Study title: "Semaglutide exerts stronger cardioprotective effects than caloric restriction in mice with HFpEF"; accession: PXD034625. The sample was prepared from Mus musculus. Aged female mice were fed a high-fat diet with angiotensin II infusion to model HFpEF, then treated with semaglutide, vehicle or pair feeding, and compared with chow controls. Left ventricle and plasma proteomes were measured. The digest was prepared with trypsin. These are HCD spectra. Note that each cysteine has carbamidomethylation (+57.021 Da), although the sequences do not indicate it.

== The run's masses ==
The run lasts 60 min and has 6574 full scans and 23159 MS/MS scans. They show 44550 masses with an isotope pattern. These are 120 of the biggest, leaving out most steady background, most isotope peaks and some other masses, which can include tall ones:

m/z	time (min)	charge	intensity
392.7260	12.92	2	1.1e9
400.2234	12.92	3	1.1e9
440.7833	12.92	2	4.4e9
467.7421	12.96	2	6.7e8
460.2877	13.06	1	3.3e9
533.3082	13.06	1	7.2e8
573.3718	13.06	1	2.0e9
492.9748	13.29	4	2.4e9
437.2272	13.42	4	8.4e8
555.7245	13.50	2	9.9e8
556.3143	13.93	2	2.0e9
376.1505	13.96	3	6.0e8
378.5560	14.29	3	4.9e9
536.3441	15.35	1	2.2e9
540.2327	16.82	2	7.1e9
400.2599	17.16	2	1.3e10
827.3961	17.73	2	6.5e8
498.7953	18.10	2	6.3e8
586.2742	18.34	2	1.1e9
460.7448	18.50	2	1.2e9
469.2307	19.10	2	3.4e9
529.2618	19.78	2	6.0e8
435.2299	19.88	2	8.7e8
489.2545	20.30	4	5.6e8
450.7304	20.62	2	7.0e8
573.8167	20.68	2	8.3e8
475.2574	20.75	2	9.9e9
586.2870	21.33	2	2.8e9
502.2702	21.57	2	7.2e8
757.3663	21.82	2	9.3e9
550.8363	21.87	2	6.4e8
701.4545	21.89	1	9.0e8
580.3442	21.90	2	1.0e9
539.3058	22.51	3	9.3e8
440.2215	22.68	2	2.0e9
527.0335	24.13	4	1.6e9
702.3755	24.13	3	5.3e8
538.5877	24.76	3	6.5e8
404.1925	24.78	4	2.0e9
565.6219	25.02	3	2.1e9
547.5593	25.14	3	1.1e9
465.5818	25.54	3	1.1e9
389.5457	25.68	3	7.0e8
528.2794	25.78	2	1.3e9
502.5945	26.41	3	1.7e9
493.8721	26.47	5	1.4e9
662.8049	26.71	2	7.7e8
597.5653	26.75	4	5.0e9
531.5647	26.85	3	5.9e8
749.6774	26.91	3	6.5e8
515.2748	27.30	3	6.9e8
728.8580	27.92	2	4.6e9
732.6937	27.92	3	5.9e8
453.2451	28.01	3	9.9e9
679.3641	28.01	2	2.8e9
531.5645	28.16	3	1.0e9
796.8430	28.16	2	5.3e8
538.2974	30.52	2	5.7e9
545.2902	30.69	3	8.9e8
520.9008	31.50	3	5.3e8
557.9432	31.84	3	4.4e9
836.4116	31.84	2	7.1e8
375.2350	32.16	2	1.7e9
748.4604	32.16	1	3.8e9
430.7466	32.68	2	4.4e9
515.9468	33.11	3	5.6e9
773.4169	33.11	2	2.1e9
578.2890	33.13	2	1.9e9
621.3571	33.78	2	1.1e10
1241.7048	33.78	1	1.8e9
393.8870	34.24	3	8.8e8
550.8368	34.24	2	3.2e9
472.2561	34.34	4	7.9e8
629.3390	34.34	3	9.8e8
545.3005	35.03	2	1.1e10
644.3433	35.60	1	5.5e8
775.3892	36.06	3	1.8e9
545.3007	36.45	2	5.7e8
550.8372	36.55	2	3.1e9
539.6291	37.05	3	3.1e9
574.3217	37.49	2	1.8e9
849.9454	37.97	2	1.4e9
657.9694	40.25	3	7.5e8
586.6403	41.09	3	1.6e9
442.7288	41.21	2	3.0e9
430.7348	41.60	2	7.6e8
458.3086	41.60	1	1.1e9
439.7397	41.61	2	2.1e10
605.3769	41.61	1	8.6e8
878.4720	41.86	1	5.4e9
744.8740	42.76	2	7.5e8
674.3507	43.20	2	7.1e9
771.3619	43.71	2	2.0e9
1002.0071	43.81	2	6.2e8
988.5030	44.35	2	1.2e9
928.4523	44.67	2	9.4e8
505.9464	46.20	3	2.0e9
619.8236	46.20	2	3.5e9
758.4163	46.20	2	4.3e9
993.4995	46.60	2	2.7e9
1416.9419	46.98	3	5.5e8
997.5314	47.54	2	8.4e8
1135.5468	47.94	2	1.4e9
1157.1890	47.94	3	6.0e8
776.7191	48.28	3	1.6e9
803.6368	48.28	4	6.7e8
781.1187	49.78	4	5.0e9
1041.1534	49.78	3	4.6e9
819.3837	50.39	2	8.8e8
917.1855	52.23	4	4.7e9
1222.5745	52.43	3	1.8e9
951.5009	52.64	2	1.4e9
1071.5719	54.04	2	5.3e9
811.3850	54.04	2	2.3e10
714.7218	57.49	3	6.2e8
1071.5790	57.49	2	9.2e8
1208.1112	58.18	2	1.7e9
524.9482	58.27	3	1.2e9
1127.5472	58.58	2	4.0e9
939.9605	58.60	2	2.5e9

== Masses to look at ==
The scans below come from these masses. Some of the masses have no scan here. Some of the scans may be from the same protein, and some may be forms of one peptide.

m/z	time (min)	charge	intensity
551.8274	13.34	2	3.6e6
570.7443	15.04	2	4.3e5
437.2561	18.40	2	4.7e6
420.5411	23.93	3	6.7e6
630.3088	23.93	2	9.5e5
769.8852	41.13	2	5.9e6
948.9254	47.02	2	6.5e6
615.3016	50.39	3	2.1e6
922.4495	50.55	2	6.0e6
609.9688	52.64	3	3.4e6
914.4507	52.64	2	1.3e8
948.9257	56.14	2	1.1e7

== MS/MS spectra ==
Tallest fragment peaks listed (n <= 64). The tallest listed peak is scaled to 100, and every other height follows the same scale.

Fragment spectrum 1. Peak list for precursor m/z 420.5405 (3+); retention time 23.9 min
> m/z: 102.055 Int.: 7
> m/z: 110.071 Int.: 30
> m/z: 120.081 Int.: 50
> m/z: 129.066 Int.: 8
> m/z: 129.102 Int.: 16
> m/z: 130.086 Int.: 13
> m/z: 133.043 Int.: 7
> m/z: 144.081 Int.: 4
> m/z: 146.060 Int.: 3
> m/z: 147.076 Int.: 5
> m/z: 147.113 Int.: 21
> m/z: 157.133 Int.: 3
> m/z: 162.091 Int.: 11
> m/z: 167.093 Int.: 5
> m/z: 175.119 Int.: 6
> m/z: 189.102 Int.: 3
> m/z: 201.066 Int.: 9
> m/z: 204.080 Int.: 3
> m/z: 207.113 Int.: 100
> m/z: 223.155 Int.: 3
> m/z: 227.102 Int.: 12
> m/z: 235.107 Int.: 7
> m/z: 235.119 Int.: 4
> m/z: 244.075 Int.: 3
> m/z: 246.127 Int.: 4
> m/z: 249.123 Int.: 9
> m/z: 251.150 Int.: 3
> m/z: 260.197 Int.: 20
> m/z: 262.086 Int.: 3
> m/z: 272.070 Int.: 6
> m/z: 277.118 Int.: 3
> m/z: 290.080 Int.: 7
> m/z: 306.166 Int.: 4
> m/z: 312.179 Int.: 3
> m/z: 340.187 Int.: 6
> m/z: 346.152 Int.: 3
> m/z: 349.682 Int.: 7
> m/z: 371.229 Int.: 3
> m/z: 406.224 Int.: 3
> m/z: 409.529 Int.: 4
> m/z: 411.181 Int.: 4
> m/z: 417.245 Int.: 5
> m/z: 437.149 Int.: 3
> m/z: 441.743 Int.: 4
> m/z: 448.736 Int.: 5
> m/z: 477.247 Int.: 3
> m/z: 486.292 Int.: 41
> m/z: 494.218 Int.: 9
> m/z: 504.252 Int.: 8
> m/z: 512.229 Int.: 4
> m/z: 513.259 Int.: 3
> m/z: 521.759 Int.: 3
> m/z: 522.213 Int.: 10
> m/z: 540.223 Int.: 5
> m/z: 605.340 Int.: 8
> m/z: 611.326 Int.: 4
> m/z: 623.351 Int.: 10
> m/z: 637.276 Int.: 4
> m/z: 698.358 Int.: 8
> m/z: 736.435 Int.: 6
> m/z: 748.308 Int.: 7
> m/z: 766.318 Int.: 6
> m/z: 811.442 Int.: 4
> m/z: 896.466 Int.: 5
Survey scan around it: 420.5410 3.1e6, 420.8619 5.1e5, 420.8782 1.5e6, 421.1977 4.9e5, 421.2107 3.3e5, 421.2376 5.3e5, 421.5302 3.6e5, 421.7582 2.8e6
Peak annotations: imm E (102.055), imm H (110.071), imm F (120.081), y1-H2O (129.102), y1-NH3 (130.086), imm C(cam) (133.043), y1 (147.113), a2 (207.113), int LH-CO (223.155), int PE (227.102), b2 (235.107), int HP (235.119), int FE-CO (249.123), int LH (251.150), y2 (260.197), int EC-CO (262.086), int EC-H2O (272.070), int FE (277.118), int EC (290.080), y5++ (312.179), int PEI (340.187), y3-H2O (371.229), int CLH (411.181), int FEC (437.149), y7++ (448.736), int LHPE (477.247), y4 (486.292), y8-H2O++ (504.252), y8++ (513.259), int ECLH (540.223), y5-H2O (605.340), y5 (623.351), y6 (736.435), y7 (896.466)
Peptide call: SFECLHPEIK 99%
Source protein: Complement factor I (Cfi, Q61129)

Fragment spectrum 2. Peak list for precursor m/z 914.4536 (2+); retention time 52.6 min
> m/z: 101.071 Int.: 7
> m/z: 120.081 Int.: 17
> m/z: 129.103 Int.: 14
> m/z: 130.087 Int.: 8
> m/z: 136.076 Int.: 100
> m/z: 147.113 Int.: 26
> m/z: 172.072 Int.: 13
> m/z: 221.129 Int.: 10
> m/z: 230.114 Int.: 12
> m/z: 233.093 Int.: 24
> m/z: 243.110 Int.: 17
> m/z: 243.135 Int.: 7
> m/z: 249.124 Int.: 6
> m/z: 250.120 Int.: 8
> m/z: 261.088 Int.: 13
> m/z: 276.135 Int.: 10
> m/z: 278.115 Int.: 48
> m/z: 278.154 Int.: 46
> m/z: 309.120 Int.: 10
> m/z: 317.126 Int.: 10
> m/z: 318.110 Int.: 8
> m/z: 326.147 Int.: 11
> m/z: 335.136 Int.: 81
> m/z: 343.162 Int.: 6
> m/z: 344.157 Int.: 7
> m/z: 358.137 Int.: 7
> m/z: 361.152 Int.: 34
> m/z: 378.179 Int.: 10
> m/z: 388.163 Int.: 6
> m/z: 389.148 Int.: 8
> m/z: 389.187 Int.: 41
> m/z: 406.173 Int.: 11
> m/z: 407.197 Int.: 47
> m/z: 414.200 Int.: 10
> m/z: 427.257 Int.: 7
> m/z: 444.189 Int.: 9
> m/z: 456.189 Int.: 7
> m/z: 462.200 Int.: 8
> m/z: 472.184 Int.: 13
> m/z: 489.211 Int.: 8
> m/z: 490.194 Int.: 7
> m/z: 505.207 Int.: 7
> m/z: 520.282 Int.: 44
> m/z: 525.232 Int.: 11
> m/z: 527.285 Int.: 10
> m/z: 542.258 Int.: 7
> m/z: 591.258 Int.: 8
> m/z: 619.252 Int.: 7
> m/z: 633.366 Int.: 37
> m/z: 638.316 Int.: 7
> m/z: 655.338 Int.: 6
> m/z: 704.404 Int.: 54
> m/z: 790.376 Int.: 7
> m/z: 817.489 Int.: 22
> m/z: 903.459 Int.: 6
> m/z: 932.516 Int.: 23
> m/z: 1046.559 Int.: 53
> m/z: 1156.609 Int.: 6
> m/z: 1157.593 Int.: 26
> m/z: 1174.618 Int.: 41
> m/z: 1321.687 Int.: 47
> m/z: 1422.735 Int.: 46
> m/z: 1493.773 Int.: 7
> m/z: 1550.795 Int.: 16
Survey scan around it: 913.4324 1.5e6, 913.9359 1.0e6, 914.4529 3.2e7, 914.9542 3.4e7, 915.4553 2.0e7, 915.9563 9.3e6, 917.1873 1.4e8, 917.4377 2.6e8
Peak annotations: imm Q (101.071), imm F (120.081), y1-H2O (129.103), y1-NH3 (130.087), imm Y (136.076), y1 (147.113), int NG (172.072), int TF-CO (221.129), int GAT (230.114), int QN (243.110), int IE (243.135), int TF (249.124), a2 (250.120), b2-NH3 (261.088), int FQ (276.135), b2 (278.115), y2 (278.154), b3-H2O (317.126), b3-NH3 (318.110), b3 (335.136), int NDI (343.162), int NGAT (344.157), int QND (358.137), a4 (378.179), b4-H2O (388.163), b4-NH3 (389.148), y3-H2O (389.187), b4 (406.173), y3 (407.197), int NDIA (414.200), int ALIE (427.257), b5-H2O (489.211), b5-NH3 (490.194), int FQND (505.207), y4 (520.282), y5 (633.366), y6 (704.404), y7 (817.489), y8 (932.516), y9 (1046.559), y10-H2O (1156.609), y10-NH3 (1157.593), y10 (1174.618), y11 (1321.687), y12 (1422.735), y13 (1493.773), y14 (1550.795)
Peptide call: YNGATFQNDIALIEMK 99%
Source protein: Complement factor I (Cfi, Q61129)

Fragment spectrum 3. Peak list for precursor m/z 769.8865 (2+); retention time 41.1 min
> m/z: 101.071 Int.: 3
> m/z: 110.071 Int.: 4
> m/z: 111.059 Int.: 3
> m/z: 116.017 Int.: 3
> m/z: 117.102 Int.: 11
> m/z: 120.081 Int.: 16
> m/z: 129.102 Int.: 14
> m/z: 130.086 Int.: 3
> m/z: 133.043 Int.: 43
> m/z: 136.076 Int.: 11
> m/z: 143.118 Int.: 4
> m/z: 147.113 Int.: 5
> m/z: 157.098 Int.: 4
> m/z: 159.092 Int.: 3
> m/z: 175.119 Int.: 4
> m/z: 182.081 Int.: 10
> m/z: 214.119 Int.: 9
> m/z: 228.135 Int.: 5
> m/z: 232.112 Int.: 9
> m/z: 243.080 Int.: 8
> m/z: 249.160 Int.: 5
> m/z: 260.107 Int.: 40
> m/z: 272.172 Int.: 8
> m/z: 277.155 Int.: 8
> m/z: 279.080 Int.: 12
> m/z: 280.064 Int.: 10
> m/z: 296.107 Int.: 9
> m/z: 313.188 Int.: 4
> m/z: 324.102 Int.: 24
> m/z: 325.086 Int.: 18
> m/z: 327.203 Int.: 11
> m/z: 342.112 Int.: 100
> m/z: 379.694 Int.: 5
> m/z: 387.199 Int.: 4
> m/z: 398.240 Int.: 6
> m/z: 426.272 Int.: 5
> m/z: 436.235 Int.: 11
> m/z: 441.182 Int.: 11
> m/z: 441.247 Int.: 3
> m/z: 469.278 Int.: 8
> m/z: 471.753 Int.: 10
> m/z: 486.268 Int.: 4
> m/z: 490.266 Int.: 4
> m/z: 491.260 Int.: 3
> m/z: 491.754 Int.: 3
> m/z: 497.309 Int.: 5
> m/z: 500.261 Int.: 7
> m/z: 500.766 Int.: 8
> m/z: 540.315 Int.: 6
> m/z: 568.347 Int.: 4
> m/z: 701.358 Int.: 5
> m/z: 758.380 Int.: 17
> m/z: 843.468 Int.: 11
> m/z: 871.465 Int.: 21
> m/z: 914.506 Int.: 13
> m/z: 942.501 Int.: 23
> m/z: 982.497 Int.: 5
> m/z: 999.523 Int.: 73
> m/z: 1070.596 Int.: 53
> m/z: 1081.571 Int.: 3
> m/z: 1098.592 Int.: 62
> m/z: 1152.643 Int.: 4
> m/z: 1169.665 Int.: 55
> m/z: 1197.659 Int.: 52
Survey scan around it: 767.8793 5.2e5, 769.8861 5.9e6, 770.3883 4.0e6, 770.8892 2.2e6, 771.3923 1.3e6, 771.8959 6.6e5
Peak annotations: int GV-CO (129.102), imm C(cam) (133.043), imm Y (136.076), int GV (157.098), y1 (182.081), int AGV (228.135), int VC-CO (232.112), int VC (260.107), y2-H2O (324.102), int AGVV (327.203), y2 (342.112), b7++ (379.694), b3 (387.199), b8++ (436.235), y3 (441.182), b9++ (471.753), b10-H2O++ (491.260), b10-NH3++ (491.754), b10++ (500.261), b10++ iso1 (500.766), b6 (701.358), b7 (758.380), a8 (843.468), b8 (871.465), a9 (914.506), b9 (942.501), b10-NH3 (982.497), b10 (999.523), a11 (1070.596), b11-NH3 (1081.571), b11 (1098.592), a12 (1169.665), b12 (1197.659)
Peptide call: RTELSNGLAGVVCY 99%
Source protein: Complement factor I (Cfi, Q61129)

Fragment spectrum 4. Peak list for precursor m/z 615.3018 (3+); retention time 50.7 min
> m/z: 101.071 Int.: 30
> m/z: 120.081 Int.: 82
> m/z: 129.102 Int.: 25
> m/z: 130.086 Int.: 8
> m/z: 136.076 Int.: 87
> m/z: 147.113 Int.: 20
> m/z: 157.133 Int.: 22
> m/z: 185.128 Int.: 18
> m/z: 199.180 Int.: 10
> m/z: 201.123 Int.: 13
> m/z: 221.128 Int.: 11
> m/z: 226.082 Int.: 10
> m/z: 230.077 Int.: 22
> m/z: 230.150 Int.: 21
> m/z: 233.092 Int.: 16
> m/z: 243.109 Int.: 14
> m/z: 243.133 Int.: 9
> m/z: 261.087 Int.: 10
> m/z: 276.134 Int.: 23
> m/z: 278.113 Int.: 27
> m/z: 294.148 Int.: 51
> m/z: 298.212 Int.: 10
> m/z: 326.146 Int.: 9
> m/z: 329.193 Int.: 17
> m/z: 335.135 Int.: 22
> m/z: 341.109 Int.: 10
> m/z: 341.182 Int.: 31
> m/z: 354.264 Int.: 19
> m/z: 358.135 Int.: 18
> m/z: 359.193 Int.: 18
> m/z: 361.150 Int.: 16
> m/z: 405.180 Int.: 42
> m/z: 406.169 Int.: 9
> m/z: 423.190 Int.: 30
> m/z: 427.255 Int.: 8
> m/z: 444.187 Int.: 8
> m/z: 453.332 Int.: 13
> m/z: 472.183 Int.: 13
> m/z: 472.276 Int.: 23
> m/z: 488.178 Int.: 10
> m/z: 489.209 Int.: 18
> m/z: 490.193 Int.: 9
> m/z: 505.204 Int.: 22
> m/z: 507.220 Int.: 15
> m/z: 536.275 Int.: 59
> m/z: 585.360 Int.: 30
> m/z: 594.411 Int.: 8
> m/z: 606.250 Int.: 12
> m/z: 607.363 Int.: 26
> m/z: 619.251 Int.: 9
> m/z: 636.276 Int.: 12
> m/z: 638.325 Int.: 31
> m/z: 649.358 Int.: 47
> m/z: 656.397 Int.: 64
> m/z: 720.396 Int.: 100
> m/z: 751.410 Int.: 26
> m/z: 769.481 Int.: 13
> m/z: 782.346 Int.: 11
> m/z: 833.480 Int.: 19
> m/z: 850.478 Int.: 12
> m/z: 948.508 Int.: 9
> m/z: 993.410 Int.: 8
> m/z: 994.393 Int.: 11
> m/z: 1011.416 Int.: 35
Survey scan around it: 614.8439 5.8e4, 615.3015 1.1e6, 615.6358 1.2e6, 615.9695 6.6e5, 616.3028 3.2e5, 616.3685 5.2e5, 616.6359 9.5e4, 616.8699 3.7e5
Compared with scan 2, this peptide measures about 15.99 Da heavier. Recurring here: that scan's b2, b3, b4 and y1. Shifted by that mass: that scan's y2 to 294.148, y3 to 423.190, y4 to 536.275, y5 to 649.358, y6 to 720.396.
Peak annotations: imm Q (101.071), imm F (120.081), y1-H2O (129.102), y1-NH3 (130.086), imm Y (136.076), y1 (147.113), int IA-CO (157.133), int IA (185.128), int ND (230.077), y2-CH4SO (230.150), int QN (243.109), int IE (243.133), b2-NH3 (261.087), int FQ (276.134), b2 (278.113), y2 (294.148), int IAL (298.212), b3 (335.135), int QND (358.135), y3-CH4SO (359.193), y3-H2O (405.180), b4 (406.169), y3 (423.190), int ALIE (427.255), y4-CH4SO (472.276), b5-H2O (489.209), b5-NH3 (490.193), int FQND (505.204), b5 (507.220), y4 (536.275), y5-CH4SO (585.360), b6-H2O (636.276), y5 (649.358), y6-CH4SO (656.397), y6 (720.396), y7-CH4SO (769.481), b7 (782.346), y7 (833.480), y8 (948.508), b9-H2O (993.410), b9-NH3 (994.393), b9 (1011.416)
Peptide call: YNGATFQNDIALIEM[+15.9949]K 99%
Source protein: Complement factor I (Cfi, Q61129)

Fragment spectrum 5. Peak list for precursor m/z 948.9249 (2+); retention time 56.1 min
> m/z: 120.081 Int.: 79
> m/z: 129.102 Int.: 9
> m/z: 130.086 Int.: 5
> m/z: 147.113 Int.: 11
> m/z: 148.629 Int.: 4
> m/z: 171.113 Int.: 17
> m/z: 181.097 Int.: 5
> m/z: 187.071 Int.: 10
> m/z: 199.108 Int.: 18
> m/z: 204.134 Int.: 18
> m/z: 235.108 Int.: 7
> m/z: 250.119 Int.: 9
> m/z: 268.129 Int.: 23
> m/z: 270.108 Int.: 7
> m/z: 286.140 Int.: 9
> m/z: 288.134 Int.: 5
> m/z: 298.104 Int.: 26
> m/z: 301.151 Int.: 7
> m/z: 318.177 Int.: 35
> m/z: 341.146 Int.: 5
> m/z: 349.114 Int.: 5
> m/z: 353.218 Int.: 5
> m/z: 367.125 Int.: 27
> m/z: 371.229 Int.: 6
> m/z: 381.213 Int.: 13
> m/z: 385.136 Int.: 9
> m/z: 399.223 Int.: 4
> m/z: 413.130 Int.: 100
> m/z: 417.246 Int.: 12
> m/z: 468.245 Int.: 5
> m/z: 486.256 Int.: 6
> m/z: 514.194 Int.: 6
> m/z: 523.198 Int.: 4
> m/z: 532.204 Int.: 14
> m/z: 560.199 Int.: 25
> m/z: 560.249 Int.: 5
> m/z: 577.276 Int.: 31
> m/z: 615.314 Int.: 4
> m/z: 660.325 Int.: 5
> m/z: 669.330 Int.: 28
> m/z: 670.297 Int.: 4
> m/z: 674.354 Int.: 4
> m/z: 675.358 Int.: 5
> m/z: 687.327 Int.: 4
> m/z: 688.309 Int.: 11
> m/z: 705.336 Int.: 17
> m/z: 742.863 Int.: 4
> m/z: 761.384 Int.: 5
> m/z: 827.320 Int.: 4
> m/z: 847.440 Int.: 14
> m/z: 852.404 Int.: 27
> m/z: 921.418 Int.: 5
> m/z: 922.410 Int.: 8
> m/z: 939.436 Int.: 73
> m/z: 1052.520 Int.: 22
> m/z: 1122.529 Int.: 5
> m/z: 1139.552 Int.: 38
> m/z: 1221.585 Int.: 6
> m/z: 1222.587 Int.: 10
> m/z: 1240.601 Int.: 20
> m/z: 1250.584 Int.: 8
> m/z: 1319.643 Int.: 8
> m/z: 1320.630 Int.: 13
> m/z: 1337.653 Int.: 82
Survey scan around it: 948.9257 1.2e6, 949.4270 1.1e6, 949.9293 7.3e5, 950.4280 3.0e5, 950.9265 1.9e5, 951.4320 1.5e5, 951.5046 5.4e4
Peak annotations: imm F (120.081), y1-H2O (129.102), y1-NH3 (130.086), y1 (147.113), int PT-CO (171.113), int PT-H2O (181.097), int DA (187.071), int PT (199.108), y2 (204.134), int SF (235.108), int PTS-H2O (268.129), a3 (270.108), int PTS (286.140), b3 (298.104), y3-NH3 (301.151), y3 (318.177), a4 (385.136), int PTSL (399.223), b4 (413.130), y4 (417.246), int PTSLS (486.256), int SFQC (523.198), a5 (532.204), b5 (560.199), y5-NH3 (560.249), y5 (577.276), y12-H2O++ (660.325), y12++ (669.330), y6-NH3 (688.309), y6 (705.336), y13++ (742.863), b8-H2O (827.320), y7 (852.404), y8-H2O (921.418), y8-NH3 (922.410), y8 (939.436), y9 (1052.520), y10-NH3 (1122.529), y10 (1139.552), y11-H2O (1222.587), y11 (1240.601), y12-H2O (1319.643), y12-NH3 (1320.630), y12 (1337.653)
Peptide call: [-17.0265]-QDADFPTSLSFQCVNGK 99%
Source protein: Complement factor I (Cfi, Q61129)

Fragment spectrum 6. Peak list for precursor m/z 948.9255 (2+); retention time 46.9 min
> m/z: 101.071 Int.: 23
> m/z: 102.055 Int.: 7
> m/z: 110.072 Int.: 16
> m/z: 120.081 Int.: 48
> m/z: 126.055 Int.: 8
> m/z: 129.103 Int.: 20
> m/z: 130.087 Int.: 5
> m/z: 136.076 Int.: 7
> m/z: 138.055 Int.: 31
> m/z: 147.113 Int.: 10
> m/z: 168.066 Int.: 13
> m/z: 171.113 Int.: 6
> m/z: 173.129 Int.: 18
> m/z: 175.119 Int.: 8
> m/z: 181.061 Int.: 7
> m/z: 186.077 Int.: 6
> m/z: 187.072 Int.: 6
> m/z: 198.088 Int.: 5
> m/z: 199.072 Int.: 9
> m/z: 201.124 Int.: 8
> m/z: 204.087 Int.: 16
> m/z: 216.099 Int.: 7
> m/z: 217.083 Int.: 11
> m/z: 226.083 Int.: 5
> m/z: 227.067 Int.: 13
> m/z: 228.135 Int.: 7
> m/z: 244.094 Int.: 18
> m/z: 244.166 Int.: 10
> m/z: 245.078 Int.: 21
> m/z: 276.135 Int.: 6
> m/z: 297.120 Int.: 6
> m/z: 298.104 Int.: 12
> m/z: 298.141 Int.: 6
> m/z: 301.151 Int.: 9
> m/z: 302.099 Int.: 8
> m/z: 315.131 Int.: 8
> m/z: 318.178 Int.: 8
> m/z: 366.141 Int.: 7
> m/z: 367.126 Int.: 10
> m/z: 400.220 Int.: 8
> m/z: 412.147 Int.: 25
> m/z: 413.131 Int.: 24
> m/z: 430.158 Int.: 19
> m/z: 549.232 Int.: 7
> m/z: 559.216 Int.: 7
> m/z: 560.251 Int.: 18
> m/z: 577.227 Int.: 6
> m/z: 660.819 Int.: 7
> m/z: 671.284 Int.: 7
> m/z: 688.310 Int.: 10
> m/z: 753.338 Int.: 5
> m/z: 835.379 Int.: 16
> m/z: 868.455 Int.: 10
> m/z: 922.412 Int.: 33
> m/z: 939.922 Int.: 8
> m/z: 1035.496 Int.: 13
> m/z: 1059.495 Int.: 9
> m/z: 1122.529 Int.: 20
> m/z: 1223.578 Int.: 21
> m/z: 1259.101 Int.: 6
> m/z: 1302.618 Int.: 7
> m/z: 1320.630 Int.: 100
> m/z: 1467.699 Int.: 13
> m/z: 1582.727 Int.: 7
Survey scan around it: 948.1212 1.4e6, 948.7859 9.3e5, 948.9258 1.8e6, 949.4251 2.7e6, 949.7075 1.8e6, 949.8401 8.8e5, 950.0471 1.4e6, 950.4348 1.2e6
Peak annotations: a1 (101.071), imm F (120.081), y1-H2O (129.103), y1-NH3 (130.087), y1 (147.113), int SL-CO (173.129), int DA (187.072), int SL (201.124), a2 (216.099), b2-H2O (226.083), b2-NH3 (227.067), b2 (244.094), int FQ (276.135), b3-H2O (297.120), b3-NH3 (298.104), y3 (301.151), int DAD (302.099), b3 (315.131), y4 (400.220), b4-H2O (412.147), b4-NH3 (413.131), b4 (430.158), a5 (549.232), b5-H2O (559.216), y5 (560.251), b5 (577.227), y12++ (660.819), y6-NH3 (671.284), y6 (688.310), y7 (835.379), y8 (922.412), precursor-H2O++ (939.922), y9 (1035.496), y10 (1122.529), y11 (1223.578), y12-H2O (1302.618), y12 (1320.630), y13 (1467.699), y14 (1582.727)
Peptide call: QDADFPTSLSFQCVN[-17.0265]GK 60% or other 40%
Source protein: Complement factor I (Cfi, Q61129), if the peptide is right

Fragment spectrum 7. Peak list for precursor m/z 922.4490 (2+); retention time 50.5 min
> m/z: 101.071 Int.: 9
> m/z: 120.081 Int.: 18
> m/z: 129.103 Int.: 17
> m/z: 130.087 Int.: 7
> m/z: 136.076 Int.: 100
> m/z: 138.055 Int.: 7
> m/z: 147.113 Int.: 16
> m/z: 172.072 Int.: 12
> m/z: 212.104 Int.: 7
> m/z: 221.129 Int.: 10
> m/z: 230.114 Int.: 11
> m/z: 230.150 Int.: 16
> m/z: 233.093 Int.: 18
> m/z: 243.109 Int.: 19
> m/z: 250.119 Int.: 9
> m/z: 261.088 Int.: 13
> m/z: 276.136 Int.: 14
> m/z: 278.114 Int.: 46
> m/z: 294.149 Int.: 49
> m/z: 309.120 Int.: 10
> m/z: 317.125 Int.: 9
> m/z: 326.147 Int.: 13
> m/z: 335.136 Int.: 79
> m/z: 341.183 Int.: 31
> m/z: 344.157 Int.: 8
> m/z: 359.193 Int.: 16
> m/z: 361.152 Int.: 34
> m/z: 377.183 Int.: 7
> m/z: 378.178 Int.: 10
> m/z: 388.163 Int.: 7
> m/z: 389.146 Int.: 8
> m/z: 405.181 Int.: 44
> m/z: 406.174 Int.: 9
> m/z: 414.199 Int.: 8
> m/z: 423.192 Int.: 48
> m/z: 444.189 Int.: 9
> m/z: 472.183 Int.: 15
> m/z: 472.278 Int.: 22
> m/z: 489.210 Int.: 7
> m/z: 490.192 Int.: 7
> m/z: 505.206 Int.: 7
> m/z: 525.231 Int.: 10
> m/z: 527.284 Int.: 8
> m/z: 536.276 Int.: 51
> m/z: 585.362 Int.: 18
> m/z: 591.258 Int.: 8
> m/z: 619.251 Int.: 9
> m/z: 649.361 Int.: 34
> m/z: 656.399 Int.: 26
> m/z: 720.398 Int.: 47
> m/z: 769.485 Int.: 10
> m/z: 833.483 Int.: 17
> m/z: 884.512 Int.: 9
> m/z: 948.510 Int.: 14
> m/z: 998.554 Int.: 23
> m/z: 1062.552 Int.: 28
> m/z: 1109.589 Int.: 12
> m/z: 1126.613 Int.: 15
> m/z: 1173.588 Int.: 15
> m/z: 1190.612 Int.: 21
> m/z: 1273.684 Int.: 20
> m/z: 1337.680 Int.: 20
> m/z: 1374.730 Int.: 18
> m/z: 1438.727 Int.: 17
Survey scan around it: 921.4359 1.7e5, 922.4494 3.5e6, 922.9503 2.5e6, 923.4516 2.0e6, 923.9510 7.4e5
The same neutral mass as scan 4, in a different charge state and at about the same time. The peaks in common include scan 4's y1, y2, y3, y4, y5, y6, y7 and y8.
Peak annotations: imm Q (101.071), imm F (120.081), y1-H2O (129.103), y1-NH3 (130.087), imm Y (136.076), y1 (147.113), int NG (172.072), int GAT-H2O (212.104), int GAT (230.114), y2-CH4SO (230.150), int QN (243.109), a2 (250.119), b2-NH3 (261.088), y2-H2O (276.136), b2 (278.114), y2 (294.149), b3-H2O (317.125), b3 (335.136), int NGAT (344.157), y3-CH4SO (359.193), int TFQ (377.183), a4 (378.178), b4-H2O (388.163), b4-NH3 (389.146), y3-H2O (405.181), b4 (406.174), int NDIA (414.199), y3 (423.192), y4-CH4SO (472.278), b5-H2O (489.210), b5-NH3 (490.192), int FQND (505.206), y4 (536.276), y5-CH4SO (585.362), y5 (649.361), y6-CH4SO (656.399), y6 (720.398), y7-CH4SO (769.485), y7 (833.483), y8-CH4SO (884.512), y8 (948.510), y9-CH4SO (998.554), y9 (1062.552), y10-CH4SO (1126.613), y10-NH3 (1173.588), y10 (1190.612), y11-CH4SO (1273.684), y11 (1337.680), y12-CH4SO (1374.730), y12 (1438.727)
Peptide call: YNGATFQNDIALIEM[+15.9949]K 99%
Source protein: Complement factor I (Cfi, Q61129)

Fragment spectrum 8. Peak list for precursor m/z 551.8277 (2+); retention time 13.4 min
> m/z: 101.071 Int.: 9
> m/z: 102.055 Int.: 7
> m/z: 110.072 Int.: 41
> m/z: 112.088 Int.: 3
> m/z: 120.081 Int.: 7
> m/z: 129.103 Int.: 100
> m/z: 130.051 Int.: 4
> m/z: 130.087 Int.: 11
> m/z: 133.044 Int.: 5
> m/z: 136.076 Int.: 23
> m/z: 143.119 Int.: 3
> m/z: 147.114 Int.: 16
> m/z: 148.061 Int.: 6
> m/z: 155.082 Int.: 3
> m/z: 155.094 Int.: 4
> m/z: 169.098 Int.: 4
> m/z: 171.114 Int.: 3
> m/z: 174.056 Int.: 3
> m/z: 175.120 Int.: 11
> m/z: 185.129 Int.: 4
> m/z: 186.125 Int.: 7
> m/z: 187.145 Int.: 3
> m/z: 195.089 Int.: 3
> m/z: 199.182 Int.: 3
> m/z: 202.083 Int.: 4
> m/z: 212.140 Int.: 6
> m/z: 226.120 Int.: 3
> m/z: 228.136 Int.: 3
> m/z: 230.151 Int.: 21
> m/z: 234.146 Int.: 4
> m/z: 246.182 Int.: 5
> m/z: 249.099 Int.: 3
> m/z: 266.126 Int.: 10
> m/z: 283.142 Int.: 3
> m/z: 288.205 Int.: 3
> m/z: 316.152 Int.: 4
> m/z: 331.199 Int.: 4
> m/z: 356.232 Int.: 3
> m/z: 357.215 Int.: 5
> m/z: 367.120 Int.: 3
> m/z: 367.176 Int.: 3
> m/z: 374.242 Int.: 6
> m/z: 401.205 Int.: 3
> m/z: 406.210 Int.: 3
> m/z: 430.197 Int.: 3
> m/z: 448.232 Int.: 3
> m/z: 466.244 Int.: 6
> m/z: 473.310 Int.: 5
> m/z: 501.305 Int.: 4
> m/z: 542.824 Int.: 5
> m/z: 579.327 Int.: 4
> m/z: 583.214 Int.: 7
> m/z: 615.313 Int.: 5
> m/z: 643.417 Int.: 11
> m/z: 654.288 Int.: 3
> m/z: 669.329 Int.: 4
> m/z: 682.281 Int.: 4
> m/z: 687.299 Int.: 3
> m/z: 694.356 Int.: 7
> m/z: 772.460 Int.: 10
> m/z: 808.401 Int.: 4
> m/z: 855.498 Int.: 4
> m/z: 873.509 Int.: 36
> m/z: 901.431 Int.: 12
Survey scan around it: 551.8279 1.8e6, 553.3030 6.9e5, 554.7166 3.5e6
Peak annotations: imm Q (101.071), imm E (102.055), y1-H2O (129.103), y1-NH3 (130.087), y1 (147.114), b2-H2O (212.140), b2 (230.151), y2 (246.182), b3 (331.199), y3-H2O (356.232), y3-NH3 (357.215), y3 (374.242), int TEGL (401.205), y4 (473.310), y9++ (501.305), precursor-H2O++ (542.824), y6 (643.417), y7 (772.460), y8-H2O (855.498), y8 (873.509)
Peptide call: TKTEGLVQVK 99%
Source protein: Complement factor I (Cfi, Q61129)

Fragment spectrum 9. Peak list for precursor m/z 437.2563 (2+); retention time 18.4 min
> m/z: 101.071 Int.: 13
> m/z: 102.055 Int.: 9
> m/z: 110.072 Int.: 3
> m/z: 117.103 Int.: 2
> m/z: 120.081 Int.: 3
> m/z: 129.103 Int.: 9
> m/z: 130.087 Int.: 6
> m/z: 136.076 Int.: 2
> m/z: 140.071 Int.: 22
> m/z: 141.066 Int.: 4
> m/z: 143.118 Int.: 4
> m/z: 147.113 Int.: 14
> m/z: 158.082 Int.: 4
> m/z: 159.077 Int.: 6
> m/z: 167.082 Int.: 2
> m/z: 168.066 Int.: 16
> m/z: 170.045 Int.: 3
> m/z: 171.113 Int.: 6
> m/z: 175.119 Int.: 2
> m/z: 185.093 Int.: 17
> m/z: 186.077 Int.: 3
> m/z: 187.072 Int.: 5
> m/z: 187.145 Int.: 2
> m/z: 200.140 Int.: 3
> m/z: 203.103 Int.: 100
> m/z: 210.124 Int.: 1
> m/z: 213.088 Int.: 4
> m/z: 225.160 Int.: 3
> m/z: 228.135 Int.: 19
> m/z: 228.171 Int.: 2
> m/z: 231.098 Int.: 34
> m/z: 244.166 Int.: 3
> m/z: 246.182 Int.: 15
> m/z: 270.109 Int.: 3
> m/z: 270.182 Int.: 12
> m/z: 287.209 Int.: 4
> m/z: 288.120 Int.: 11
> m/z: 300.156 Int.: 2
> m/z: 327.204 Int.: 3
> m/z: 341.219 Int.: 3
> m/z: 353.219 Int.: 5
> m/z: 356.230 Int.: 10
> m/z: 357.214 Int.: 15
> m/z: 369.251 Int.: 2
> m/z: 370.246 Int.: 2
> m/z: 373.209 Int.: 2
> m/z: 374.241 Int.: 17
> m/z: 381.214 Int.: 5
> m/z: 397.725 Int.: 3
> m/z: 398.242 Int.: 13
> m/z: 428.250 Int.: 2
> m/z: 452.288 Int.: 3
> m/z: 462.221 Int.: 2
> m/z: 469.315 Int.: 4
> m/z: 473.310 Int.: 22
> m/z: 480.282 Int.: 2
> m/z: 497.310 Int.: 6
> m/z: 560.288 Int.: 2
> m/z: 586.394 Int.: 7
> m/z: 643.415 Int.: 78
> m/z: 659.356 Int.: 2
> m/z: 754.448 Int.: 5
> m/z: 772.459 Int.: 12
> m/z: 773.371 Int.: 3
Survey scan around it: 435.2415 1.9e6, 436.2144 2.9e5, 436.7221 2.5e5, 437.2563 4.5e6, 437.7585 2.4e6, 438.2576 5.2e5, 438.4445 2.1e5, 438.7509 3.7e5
Relative to scan 8, this peptide measures about 229.14 Da lighter. Recurring here: scan 8's y1, y2, y3, y4, y6 and y7.
Peak annotations: imm Q (101.071), imm E (102.055), y1-H2O (129.103), y1-NH3 (130.087), int GL-CO (143.118), y1 (147.113), int EG-CO (159.077), int GL (171.113), int EG (187.072), int VQ-CO (200.140), a2 (203.103), b2-H2O (213.088), int VQ (228.135), y2-H2O (228.171), b2 (231.098), y2 (246.182), b3-H2O (270.109), int GLV (270.182), b3 (288.120), int EGL (300.156), int VQV (327.204), int LVQ (341.219), y3-H2O (356.230), y3-NH3 (357.214), y3 (374.241), int GLVQ (398.242), precursor-H2O++ (428.250), y4 (473.310), y5 (586.394), y6 (643.415), y7-H2O (754.448), y7 (772.459)
Peptide call: TEGLVQVK 99%
Source protein: Complement factor I (Cfi, Q61129)

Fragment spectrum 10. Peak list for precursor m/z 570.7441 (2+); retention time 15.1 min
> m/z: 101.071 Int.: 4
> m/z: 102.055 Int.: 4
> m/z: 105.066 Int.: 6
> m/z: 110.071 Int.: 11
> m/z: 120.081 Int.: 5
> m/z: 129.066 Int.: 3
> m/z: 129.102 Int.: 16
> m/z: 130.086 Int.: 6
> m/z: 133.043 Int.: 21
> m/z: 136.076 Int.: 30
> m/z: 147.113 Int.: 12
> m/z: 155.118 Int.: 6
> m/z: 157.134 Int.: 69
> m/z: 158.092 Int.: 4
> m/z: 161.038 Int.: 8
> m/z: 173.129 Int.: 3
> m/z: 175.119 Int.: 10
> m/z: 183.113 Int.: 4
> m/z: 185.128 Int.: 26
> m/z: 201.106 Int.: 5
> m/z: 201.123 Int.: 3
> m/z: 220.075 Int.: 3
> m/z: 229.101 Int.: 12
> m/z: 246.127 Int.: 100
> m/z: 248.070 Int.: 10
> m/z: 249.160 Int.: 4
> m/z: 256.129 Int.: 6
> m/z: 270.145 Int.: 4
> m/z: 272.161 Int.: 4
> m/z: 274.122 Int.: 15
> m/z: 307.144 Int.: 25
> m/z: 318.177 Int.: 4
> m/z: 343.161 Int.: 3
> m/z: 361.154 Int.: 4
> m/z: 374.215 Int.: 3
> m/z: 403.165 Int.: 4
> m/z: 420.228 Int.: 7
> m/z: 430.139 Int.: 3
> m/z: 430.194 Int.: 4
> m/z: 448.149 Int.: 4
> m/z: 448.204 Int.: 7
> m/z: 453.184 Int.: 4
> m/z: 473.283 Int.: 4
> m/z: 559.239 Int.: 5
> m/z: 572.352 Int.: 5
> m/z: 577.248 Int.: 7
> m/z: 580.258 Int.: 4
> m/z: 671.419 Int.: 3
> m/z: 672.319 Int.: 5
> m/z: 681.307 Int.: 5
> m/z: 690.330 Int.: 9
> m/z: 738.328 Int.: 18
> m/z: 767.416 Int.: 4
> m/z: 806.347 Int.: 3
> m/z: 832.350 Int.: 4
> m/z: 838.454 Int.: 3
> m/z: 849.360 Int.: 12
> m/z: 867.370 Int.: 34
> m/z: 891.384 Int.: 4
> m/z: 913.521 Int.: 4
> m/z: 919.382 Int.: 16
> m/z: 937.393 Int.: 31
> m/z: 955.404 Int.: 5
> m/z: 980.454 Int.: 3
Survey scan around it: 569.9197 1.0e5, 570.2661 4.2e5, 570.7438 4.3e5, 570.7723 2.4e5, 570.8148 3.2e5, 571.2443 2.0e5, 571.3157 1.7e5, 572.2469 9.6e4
Peak annotations: imm E (102.055), y1-H2O (129.102), y1-NH3 (130.086), a1 (133.043), y1 (147.113), a2 (246.127), b2 (274.122), y2 (307.144), y6-NH3++ (361.154), b3 (403.165), y3 (420.228), int EGTC (448.149), y4 (580.258), y5 (681.307), y6 (738.328), y7-H2O (849.360), y7 (867.370), y8 (980.454)
Peptide call: CIEGTCICK 99%
Source protein: Complement factor I (Cfi, Q61129)

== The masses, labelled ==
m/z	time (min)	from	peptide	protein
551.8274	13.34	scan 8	TKTEGLVQVK	Cfi
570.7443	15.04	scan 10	CIEGTCICK	Cfi
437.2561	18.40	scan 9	TEGLVQVK	Cfi
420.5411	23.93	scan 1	SFECLHPEIK	Cfi
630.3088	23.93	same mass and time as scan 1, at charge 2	SFECLHPEIK	Cfi
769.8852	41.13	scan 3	RTELSNGLAGVVCY	Cfi
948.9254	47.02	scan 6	QDADFPTSLSFQCVN[-17.0265]GK (uncertain)	Cfi, if the peptide is right
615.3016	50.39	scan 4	YNGATFQNDIALIEM[+15.9949]K	Cfi
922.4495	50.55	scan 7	YNGATFQNDIALIEM[+15.9949]K	Cfi
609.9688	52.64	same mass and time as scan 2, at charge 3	YNGATFQNDIALIEMK	Cfi
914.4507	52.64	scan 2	YNGATFQNDIALIEMK	Cfi
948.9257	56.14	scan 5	[-17.0265]-QDADFPTSLSFQCVNGK	Cfi

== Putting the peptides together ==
- Scans 1, 2, 3, 4, 5, 7, 8, 9 and 10: 7 peptides of Complement factor I (Cfi, Q61129). These scans cover residues 57-65, 93-102, 124-133, 207-220, 222-238 and 441-456 of its 603 residues. Scan 6 may belong here too.